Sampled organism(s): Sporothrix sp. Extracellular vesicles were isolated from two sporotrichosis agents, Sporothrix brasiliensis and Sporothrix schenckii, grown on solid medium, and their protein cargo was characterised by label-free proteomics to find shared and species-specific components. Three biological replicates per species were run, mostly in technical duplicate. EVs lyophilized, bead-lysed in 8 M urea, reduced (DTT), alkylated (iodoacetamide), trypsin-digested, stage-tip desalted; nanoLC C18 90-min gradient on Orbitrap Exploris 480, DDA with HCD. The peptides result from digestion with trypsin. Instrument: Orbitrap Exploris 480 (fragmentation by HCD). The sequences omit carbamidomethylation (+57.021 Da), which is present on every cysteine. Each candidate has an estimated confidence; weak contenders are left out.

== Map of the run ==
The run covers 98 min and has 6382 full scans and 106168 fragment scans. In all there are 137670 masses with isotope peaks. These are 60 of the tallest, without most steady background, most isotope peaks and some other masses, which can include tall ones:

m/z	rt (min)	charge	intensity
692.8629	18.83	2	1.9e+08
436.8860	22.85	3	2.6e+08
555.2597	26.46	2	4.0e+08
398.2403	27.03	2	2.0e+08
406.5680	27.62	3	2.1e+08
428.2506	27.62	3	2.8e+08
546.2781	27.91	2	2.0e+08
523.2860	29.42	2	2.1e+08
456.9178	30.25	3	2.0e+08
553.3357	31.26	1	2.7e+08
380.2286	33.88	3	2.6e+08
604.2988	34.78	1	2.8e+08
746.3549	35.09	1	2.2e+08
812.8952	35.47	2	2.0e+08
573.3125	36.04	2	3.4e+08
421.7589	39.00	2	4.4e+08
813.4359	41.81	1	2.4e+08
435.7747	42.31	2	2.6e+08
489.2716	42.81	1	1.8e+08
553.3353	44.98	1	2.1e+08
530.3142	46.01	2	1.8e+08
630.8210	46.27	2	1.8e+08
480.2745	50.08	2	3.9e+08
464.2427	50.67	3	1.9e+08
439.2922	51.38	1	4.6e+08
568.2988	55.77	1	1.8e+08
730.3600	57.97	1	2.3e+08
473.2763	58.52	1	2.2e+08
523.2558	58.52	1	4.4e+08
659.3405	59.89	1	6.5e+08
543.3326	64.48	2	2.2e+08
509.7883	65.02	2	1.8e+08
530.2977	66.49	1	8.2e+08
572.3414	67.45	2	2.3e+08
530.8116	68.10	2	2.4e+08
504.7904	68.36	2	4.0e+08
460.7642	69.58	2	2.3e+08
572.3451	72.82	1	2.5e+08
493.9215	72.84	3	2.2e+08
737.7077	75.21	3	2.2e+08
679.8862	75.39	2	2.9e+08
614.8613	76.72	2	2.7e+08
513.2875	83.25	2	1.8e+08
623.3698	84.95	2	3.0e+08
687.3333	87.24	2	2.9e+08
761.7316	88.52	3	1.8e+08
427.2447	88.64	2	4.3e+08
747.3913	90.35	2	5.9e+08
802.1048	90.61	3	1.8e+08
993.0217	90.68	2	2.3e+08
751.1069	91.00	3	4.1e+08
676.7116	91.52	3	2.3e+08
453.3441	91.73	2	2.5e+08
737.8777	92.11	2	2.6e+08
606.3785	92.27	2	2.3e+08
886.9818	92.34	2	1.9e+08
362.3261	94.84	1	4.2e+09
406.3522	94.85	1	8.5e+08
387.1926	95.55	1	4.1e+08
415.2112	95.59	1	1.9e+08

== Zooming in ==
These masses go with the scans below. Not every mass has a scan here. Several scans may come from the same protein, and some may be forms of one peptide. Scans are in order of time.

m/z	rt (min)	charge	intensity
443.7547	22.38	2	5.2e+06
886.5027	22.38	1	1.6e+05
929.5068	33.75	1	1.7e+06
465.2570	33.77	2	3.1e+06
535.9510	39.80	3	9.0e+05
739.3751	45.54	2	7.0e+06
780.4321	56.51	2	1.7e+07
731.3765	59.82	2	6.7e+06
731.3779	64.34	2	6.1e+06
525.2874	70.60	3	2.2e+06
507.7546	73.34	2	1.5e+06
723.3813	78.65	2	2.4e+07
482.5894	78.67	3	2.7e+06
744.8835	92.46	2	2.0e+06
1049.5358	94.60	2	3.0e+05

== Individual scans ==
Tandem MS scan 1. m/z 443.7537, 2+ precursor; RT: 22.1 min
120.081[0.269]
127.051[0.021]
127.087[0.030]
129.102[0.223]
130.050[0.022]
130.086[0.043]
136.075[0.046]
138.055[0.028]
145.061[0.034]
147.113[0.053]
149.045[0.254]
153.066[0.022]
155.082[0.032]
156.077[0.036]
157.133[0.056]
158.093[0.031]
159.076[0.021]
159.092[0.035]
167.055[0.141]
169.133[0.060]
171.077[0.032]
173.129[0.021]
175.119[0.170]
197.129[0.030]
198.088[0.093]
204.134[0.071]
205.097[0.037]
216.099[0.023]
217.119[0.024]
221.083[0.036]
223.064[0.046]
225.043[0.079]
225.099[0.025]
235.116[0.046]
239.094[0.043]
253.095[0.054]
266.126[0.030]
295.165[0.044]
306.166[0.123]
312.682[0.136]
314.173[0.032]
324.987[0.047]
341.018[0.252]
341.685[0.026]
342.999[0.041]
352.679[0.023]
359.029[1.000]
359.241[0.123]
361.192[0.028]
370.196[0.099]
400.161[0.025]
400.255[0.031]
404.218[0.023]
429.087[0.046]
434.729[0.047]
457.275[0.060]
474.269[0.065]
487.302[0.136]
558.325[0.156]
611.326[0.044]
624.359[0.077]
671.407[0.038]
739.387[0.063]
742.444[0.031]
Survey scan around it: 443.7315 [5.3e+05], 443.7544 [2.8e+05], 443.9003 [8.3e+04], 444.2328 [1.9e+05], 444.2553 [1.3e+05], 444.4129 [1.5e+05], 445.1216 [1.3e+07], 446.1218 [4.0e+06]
Best hit: GSAITGPVGK
Certainty: 90%
From: 60S ribosomal protein L23A (RPL23A, A0ABP0CR53, Sporothrix eucalyptigena)
What each peak is: y1 147.113, y2 204.134, y4 400.255, y5 457.275, y6 558.325, y7 671.407, y8 742.444, b2 145.061, b3 216.099, y1-H2O 129.102, y1-NH3 130.086, b2-H2O 127.051, b3-H2O 198.088

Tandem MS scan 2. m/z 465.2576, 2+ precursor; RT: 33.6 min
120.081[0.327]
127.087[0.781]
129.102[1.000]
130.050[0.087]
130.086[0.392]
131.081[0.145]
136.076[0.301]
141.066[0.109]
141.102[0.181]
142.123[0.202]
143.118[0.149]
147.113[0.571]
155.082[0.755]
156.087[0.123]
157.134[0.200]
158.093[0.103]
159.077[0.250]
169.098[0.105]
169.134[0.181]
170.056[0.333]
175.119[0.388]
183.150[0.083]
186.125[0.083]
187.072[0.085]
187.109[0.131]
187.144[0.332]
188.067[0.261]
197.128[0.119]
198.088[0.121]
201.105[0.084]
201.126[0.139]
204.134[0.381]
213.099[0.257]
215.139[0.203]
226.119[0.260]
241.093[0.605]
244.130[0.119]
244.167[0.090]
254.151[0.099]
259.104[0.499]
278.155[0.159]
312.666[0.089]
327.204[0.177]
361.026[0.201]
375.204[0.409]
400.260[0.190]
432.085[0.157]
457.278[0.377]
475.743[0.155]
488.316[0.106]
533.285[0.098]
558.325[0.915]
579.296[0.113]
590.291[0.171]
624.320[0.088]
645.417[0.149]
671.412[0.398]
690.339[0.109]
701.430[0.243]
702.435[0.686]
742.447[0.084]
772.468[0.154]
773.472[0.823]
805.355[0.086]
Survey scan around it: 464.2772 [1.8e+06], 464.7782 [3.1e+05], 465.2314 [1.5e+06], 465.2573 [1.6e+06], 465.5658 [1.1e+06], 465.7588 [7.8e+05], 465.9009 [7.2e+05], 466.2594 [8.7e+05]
Relative to scan 1, the neutral mass is about 43.01 Da heavier. Recurring here: scan 1's y1, y2, y4, y5, y6, y7 and y8. Moved by the same mass: that scan's b2 to 188.067, b3 to 259.104.
Best hit: (carb)-GSAITGPVGK
Certainty: 85%
From: 60S ribosomal protein L23A (RPL23A, A0ABP0CR53, Sporothrix eucalyptigena)
What each peak is: y1 147.113, y2 204.134, y4 400.260, y5 457.278, y6 558.325, y7 671.412, y8 742.447, b2 188.067, b3 259.104, y1-H2O 129.102, y1-NH3 130.086, y2-H2O 186.125, y2-NH3 187.109, y7-H2O²⁺ 327.204, b2-H2O 170.056, b3-H2O 241.093, int(GPV) 254.151

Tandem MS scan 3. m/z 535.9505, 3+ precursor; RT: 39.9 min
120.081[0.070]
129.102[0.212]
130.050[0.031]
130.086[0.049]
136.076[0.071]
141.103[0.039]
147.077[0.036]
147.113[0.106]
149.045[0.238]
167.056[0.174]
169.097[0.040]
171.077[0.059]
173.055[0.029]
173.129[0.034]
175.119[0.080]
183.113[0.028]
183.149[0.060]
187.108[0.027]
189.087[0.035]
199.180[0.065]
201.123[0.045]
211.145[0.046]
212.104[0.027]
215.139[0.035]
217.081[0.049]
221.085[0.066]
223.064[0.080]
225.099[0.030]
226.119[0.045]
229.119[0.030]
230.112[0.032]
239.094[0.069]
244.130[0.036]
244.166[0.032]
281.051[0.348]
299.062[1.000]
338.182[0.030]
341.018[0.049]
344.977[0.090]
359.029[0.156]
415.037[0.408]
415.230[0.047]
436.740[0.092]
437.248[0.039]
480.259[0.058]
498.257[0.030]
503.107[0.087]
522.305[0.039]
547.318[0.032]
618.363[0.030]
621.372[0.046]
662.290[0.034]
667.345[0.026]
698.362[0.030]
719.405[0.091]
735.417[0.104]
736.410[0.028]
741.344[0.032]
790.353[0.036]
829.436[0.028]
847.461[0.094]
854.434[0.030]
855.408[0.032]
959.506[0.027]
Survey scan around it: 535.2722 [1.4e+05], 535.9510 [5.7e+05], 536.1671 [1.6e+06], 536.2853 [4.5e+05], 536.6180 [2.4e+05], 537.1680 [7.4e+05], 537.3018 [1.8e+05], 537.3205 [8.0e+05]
Best hit: LPAGGVGDM(ox)VM(ox)ATVKK
Certainty: 60%
From: 60S ribosomal protein L23A (RPL23A, A0ABP0CR53, Sporothrix eucalyptigena), if the peptide is right
What each peak is: y1 147.113, y14²⁺ 698.362, y15³⁺ 498.257, b2 211.145, b8 667.345, y1-H2O 129.102, y1-NH3 130.086, a2 183.149

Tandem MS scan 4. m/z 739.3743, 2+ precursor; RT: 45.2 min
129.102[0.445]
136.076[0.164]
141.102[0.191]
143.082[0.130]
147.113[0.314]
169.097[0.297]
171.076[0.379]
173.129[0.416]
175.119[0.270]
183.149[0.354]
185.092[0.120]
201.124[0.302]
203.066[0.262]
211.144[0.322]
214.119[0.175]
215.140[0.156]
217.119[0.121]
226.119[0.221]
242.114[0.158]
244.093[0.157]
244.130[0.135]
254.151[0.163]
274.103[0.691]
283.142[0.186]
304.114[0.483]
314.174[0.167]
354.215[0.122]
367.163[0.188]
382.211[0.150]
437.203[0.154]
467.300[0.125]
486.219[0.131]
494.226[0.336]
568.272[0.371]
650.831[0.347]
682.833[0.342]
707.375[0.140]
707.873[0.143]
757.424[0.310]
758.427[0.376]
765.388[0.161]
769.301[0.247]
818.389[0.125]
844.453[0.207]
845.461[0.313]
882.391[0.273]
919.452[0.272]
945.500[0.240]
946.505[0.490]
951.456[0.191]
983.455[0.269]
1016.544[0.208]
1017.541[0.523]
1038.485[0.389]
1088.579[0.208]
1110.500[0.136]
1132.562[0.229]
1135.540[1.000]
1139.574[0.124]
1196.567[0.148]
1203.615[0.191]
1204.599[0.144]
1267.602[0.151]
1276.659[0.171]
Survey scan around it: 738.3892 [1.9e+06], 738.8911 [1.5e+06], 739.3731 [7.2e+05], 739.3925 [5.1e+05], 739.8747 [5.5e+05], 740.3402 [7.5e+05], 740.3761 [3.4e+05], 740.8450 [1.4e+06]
Best hit: LPAGGVGDM(ox)VM(ox)ATVK
Certainty: 90%
From: 60S ribosomal protein L23A (RPL23A, A0ABP0CR53, Sporothrix eucalyptigena)
What each peak is: y1 147.113, y9 983.455, y12 1196.567, y13 1267.602, y14²⁺ 682.833, b2 211.144, y1-H2O 129.102, y9-CH4SO 919.452, y12-CH4SO 1132.562, y14-CH4SO²⁺ 650.831, a2 183.149, prec-CH4SO²⁺ 707.375, prec-CH4SO²⁺+i 707.873

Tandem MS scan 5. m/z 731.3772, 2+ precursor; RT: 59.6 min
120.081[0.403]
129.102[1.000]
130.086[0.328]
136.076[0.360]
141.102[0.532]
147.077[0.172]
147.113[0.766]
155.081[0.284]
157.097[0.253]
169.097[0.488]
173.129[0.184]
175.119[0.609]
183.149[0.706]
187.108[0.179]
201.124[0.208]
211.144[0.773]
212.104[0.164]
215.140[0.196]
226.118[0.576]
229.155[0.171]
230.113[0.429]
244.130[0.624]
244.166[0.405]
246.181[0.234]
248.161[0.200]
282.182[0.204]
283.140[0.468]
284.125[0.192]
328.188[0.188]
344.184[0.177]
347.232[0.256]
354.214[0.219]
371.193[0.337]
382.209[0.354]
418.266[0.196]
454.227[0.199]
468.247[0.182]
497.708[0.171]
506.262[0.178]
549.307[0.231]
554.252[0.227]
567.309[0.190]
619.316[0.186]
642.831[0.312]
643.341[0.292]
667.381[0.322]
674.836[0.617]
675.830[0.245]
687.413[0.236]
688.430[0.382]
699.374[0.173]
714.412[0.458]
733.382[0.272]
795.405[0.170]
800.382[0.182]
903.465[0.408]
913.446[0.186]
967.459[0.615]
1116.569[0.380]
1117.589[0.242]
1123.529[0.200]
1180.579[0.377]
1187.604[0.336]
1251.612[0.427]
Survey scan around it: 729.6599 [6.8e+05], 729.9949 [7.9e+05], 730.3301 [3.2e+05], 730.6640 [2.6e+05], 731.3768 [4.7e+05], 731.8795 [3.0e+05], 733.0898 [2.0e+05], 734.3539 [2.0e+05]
Compared with scan 4, this peptide measures about 15.99 Da lighter. The peaks in common include scan 4's b2 and y1. Shifted by that mass, divided by the ion's charge: scan 4's y9 to 967.459, y12 to 1180.579, y13 to 1251.612, y14²⁺ to 674.836.
Best hit: LPAGGVGDM(ox)VMATVK
Certainty: 98%
From: 60S ribosomal protein L23A (RPL23A, A0ABP0CR53, Sporothrix eucalyptigena)
What each peak is: y1 147.113, y2 246.181, y3 347.232, y4 418.266, y5 549.307, y7 795.405, y9 967.459, y12 1180.579, y13 1251.612, y14²⁺ 674.836, b2 211.144, b3 282.182, b10 913.446, y1-H2O 129.102, y1-NH3 130.086, y2-NH3 229.155, y9-CH4SO 903.465, y12-CH4SO 1116.569, y13-CH4SO 1187.604, y14-CH4SO²⁺ 642.831, a2 183.149, prec-CH4SO²⁺ 699.374, int(PAG) 226.118, int(PAGG) 283.140, int(PAGGV) 382.209

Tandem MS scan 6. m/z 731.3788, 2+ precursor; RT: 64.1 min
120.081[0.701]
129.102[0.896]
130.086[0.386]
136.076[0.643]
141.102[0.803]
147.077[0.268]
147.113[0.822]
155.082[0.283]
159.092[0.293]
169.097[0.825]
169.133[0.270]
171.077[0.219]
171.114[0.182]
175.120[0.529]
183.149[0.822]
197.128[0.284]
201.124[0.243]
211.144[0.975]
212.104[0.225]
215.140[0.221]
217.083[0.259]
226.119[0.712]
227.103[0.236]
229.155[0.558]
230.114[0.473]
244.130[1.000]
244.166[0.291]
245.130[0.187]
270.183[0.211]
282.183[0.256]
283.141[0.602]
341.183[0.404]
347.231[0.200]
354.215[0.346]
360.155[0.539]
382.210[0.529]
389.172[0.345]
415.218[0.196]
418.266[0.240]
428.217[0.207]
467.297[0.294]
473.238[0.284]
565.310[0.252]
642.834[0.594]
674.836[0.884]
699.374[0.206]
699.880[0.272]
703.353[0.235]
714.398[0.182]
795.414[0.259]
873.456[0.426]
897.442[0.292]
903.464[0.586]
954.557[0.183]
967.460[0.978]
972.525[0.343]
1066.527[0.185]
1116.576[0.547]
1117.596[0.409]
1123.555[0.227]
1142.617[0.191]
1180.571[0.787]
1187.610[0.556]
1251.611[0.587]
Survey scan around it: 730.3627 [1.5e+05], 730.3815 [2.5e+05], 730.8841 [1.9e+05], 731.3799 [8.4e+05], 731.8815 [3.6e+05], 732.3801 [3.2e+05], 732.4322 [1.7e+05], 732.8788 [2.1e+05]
Same precursor as scan 5, but 5 min later. A modification may sit on another residue here, which would move the fragments between the two sites. Shared peaks include that scan's y1, y3, y4, y7, y9, y12, y13 and y14²⁺.
Best hit: LPAGGVGDMVM(ox)ATVK
Certainty: 90%
Also possible: LPAGGVGDM(ox)VMATVK, 10%
From: 60S ribosomal protein L23A (RPL23A, A0ABP0CR53, Sporothrix eucalyptigena)
What each peak is for the leading candidate: y1 147.113, y3 347.231, y4 418.266, y5 565.310, y7 795.414, y9 967.460, y10 1066.527, y11 1123.555, y12 1180.571, y13 1251.611, y14²⁺ 674.836, b2 211.144, b3 282.183, b10 897.442, y1-H2O 129.102, y1-NH3 130.086, y2-NH3 229.155, y9-CH4SO 903.464, y12-CH4SO 1116.576, y13-CH4SO 1187.610, y14-CH4SO²⁺ 642.834, a2 183.149, prec-CH4SO²⁺ 699.374, int(PAG) 226.119, int(PAGG) 283.141, int(PAGGV) 382.210, prec-CH4SO²⁺+i 699.880

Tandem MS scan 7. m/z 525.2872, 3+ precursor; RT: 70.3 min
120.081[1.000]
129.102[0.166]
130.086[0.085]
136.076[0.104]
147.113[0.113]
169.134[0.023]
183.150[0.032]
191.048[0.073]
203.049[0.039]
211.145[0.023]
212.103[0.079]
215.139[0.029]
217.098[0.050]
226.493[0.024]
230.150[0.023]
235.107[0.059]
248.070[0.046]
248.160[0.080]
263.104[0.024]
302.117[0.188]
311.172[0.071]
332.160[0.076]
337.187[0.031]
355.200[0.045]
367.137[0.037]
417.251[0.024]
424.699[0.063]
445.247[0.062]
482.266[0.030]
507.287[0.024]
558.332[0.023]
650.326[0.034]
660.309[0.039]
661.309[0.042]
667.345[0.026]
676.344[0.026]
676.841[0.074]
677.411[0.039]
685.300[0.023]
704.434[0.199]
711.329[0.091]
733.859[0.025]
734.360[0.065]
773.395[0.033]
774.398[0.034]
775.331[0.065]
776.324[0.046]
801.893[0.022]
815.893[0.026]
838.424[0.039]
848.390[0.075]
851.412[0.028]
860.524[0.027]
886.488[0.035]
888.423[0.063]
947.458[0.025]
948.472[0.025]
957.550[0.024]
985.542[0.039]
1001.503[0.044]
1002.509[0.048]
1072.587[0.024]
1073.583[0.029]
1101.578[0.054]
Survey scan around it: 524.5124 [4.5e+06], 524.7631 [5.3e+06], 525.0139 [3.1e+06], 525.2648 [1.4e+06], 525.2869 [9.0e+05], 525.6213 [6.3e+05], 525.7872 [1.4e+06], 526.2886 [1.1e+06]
Compared with scan 6, the neutral mass is about 112.10 Da heavier. Shared peaks include that scan's b2 and y1. Shifted by that mass: that scan's y5 to 677.411 (y6 here).
Best hit: LPAGGVGDMVMATVKK
Certainty: 90%
From: 60S ribosomal protein L23A (RPL23A, A0ABP0CR53, Sporothrix eucalyptigena)
What each peak is: y1 147.113, y6 677.411, b2 211.145, b8 667.345, y1-H2O 129.102, y1-NH3 130.086, y8-H2O²⁺ 445.247, a2 183.150

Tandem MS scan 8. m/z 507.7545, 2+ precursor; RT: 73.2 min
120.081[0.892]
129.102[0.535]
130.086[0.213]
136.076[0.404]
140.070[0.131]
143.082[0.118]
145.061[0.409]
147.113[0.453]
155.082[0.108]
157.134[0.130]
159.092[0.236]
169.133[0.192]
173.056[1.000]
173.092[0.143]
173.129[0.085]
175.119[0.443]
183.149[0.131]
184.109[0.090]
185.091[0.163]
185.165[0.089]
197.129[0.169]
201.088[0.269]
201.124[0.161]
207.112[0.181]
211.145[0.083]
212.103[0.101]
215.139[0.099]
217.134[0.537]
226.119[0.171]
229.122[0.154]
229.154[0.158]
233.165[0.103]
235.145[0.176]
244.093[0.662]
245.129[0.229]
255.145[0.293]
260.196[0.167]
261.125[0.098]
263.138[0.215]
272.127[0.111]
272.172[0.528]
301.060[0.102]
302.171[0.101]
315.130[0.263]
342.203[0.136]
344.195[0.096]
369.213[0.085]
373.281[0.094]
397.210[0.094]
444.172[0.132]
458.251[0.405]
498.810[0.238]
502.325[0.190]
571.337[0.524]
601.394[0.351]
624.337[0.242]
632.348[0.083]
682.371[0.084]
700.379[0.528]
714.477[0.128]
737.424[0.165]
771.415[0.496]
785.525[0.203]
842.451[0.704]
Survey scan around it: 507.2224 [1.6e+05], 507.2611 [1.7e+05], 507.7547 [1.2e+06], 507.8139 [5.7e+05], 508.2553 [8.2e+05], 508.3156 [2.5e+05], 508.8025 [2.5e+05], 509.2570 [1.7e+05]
Best hit: (carb)-EAAELWPR
Certainty: 90%
From: 60S ribosomal protein L23A (RPL23A, A0ABP0CR53, Sporothrix eucalyptigena)
What each peak is: y1 175.119, y2 272.172, y3 458.251, y4 571.337, y5 700.379, y6 771.415, y7 842.451, b1 173.056, b2 244.093, b3 315.130, b4 444.172, y2-NH3 255.145, y5-H2O 682.371, a1 145.061, int(AA) 143.082, int(AE-CO) 173.092, int(AE) 201.088, W immonium 159.092

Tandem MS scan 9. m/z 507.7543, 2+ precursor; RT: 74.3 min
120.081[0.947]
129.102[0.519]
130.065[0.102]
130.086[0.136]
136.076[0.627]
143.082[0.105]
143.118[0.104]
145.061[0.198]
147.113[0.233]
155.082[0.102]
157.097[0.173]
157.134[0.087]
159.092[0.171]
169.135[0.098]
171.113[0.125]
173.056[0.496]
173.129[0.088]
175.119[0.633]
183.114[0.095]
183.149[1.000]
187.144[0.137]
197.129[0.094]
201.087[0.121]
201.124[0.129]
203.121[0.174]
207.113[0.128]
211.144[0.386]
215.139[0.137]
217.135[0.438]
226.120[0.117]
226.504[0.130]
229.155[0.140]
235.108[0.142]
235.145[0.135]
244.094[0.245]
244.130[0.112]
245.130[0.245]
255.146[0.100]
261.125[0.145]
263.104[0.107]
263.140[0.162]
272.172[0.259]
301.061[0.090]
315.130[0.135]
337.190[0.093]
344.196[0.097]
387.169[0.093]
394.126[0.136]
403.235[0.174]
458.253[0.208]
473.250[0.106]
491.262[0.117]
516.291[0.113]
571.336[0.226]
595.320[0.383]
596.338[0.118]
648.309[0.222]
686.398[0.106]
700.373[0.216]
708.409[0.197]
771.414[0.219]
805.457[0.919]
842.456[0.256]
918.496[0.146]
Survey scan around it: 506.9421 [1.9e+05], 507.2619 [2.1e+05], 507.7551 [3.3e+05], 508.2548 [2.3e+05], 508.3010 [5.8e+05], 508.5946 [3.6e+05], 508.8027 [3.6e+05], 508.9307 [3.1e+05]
The same precursor as scan 8. Shared peaks include scan 8's b3, y1, y2, y3, y4, y5, y6 and y7.
Best hit: (carb)-EAAELWPR
Certainty: 90%
From: 60S ribosomal protein L23A (RPL23A, A0ABP0CR53, Sporothrix eucalyptigena)
What each peak is: y1 175.119, y2 272.172, y3 458.253, y4 571.336, y5 700.373, y6 771.414, y7 842.456, b1 173.056, b2 244.094, b3 315.130, y2-NH3 255.146, a1 145.061, W immonium 159.092

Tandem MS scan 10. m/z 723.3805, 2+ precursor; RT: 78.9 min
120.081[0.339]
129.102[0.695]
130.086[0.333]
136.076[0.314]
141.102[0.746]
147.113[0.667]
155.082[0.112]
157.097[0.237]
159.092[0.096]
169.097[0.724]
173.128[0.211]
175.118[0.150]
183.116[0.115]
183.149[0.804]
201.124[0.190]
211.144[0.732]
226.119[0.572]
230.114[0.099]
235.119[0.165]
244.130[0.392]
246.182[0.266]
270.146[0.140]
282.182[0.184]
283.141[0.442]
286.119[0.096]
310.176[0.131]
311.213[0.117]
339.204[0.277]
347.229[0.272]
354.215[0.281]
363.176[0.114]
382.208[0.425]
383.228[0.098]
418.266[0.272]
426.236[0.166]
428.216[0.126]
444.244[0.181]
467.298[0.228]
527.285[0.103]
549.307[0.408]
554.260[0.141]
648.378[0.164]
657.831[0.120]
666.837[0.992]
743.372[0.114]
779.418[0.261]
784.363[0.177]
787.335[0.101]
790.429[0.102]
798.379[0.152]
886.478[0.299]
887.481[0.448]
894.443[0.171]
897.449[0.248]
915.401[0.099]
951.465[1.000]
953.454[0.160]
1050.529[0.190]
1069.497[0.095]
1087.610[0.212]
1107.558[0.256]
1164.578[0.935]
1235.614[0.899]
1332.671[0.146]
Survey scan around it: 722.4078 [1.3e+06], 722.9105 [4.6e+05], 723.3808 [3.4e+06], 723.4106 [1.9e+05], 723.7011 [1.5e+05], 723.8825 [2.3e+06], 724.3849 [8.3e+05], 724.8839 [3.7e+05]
Relative to scan 5, this peptide measures about 15.99 Da lighter. Shared peaks include that scan's b2, b3, y1, y2, y3, y4 and y5. Shifted by that mass: scan 5's b10 to 897.449, y7 to 779.418, y9 to 951.465, y12 to 1164.578, y13 to 1235.614.
Best hit: LPAGGVGDMVMATVK
Certainty: 99%
From: 60S ribosomal protein L23A (RPL23A, A0ABP0CR53, Sporothrix eucalyptigena)
What each peak is: y1 147.113, y2 246.182, y3 347.229, y4 418.266, y5 549.307, y6 648.378, y7 779.418, y8 894.443, y9 951.465, y10 1050.529, y11 1107.558, y12 1164.578, y13 1235.614, y14 1332.671, y14²⁺ 666.837, b2 211.144, b3 282.182, b4 339.204, b9 798.379, b10 897.449, y1-H2O 129.102, y1-NH3 130.086, y14-H2O²⁺ 657.831, a2 183.149, int(PA-CO) 141.102, int(GV) 157.097, int(PA) 169.097, int(TV-CO) 173.128, int(TV) 201.124, int(PAG) 226.119, int(PAGG) 283.141, int(PAGGV) 382.208

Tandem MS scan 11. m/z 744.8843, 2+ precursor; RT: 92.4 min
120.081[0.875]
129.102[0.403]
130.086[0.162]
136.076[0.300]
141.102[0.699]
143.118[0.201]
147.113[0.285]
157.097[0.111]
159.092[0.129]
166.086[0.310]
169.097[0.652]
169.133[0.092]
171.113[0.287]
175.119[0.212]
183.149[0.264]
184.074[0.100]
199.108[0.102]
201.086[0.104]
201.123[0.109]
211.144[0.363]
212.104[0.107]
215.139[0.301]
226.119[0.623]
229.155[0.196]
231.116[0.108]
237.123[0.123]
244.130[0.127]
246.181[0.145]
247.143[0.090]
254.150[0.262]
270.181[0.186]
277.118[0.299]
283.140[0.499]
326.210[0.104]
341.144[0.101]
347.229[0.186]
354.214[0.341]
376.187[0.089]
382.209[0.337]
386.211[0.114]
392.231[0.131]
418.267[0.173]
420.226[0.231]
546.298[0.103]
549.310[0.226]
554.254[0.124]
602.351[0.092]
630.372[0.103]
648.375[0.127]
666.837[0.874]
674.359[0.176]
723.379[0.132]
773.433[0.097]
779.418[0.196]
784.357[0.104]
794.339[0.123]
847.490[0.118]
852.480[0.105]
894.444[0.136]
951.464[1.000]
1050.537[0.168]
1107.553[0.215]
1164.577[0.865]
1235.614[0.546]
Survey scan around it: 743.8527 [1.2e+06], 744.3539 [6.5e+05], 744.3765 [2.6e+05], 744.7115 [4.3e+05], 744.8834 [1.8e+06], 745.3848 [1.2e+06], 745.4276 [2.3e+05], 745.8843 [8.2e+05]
Relative to scan 10, this peptide measures about 43.01 Da heavier. The peaks in common include that scan's y7, y8, y9, y10, y11, y12, y13 and y14²⁺. Shifted by that mass: scan 10's b2 to 254.150, b4 to 382.209.
Best hit: (carb)-LPAGGVGDMVMATVK
Certainty: 75%
From: 60S ribosomal protein L23A (RPL23A, A0ABP0CR53, Sporothrix eucalyptigena), if the peptide is right
What each peak is: y1 147.113, y2 246.181, y3 347.229, y4 418.267, y5 549.310, y6 648.375, y7 779.418, y8 894.444, y9 951.464, y10 1050.537, y11 1107.553, y12 1164.577, y13 1235.614, y14²⁺ 666.837, b1 157.097, b2 254.150, b4 382.209, y1-NH3 130.086, y2-NH3 229.155, a1 129.102, a4 354.214, int(PA-CO) 141.102, int(PA) 169.097, int(TV) 201.123, int(PAG) 226.119, int(MV) 231.116, int(PAGG) 283.140

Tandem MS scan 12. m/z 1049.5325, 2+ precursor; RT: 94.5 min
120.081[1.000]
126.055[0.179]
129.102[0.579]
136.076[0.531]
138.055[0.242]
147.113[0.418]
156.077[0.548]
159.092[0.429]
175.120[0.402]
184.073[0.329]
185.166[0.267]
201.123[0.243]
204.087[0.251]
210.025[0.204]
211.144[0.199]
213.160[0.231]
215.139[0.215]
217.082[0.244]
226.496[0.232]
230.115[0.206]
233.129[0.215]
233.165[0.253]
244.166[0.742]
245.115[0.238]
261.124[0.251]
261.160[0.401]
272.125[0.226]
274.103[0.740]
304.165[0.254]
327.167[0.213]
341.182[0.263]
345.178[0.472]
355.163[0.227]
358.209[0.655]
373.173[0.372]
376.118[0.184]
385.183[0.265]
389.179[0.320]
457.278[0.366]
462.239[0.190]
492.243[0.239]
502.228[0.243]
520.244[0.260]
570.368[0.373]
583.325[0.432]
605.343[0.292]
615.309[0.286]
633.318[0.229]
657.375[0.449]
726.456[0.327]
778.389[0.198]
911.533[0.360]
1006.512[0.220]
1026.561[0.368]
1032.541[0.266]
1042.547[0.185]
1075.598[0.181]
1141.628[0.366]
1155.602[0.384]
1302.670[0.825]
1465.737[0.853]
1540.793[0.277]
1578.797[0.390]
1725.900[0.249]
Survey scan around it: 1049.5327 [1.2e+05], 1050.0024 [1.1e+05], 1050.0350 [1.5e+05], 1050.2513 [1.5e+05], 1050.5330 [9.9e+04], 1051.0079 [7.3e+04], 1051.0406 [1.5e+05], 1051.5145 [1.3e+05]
Best hit: TDGVFLYFEDNAGVIVNPK
Certainty: 99%
From: 60S ribosomal protein L23A (RPL23A, A0ABP0CR53, Sporothrix eucalyptigena)
What each peak is: y1 147.113, y2 244.166, y3 358.209, y4 457.278, y5 570.368, y7 726.456, y9 911.533, y10 1026.561, y11 1155.602, y12 1302.670, y13 1465.737, y15 1725.900, b2 217.082, b3 274.103, b4 373.173, b5 520.244, y1-H2O 129.102, y3-NH3 341.182, b4-H2O 355.163, b5-H2O 502.228, b6-H2O 615.309, a4 345.178, a5 492.243, int(VI-CO) 185.166, int(VI) 213.160, int(FL-CO) 233.165, int(FL) 261.160, int(DGV) 272.125, int(GVF) 304.165, F immonium 120.081, Y immonium 136.076

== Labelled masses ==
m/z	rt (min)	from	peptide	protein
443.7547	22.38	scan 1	GSAITGPVGK	RPL23A
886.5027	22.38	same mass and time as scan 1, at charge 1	GSAITGPVGK	RPL23A
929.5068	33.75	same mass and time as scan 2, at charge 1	(carb)-GSAITGPVGK	RPL23A
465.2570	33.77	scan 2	(carb)-GSAITGPVGK	RPL23A
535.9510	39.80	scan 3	LPAGGVGDM(ox)VM(ox)ATVKK (uncertain)	RPL23A, if the peptide is right
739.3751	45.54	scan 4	LPAGGVGDM(ox)VM(ox)ATVK	RPL23A
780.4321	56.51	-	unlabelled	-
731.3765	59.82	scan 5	LPAGGVGDM(ox)VMATVK	RPL23A
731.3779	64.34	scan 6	LPAGGVGDMVM(ox)ATVK (site uncertain)	RPL23A
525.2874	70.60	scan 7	LPAGGVGDMVMATVKK	RPL23A
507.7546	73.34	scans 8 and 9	(carb)-EAAELWPR	RPL23A
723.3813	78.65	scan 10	LPAGGVGDMVMATVK	RPL23A
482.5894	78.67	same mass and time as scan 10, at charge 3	LPAGGVGDMVMATVK	RPL23A
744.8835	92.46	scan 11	(carb)-LPAGGVGDMVMATVK (uncertain)	RPL23A, if the peptide is right
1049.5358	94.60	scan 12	TDGVFLYFEDNAGVIVNPK	RPL23A

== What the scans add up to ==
- Scans 1, 2, 4, 5, 6, 7, 8, 9, 10 and 12: 5 peptides of 60S ribosomal protein L23A (RPL23A, A0ABP0CR53, Sporothrix eucalyptigena). These scans cover residues 51-66, 90-108 and 113-130 of its 139 residues. Scans 3 and 11 may belong here too.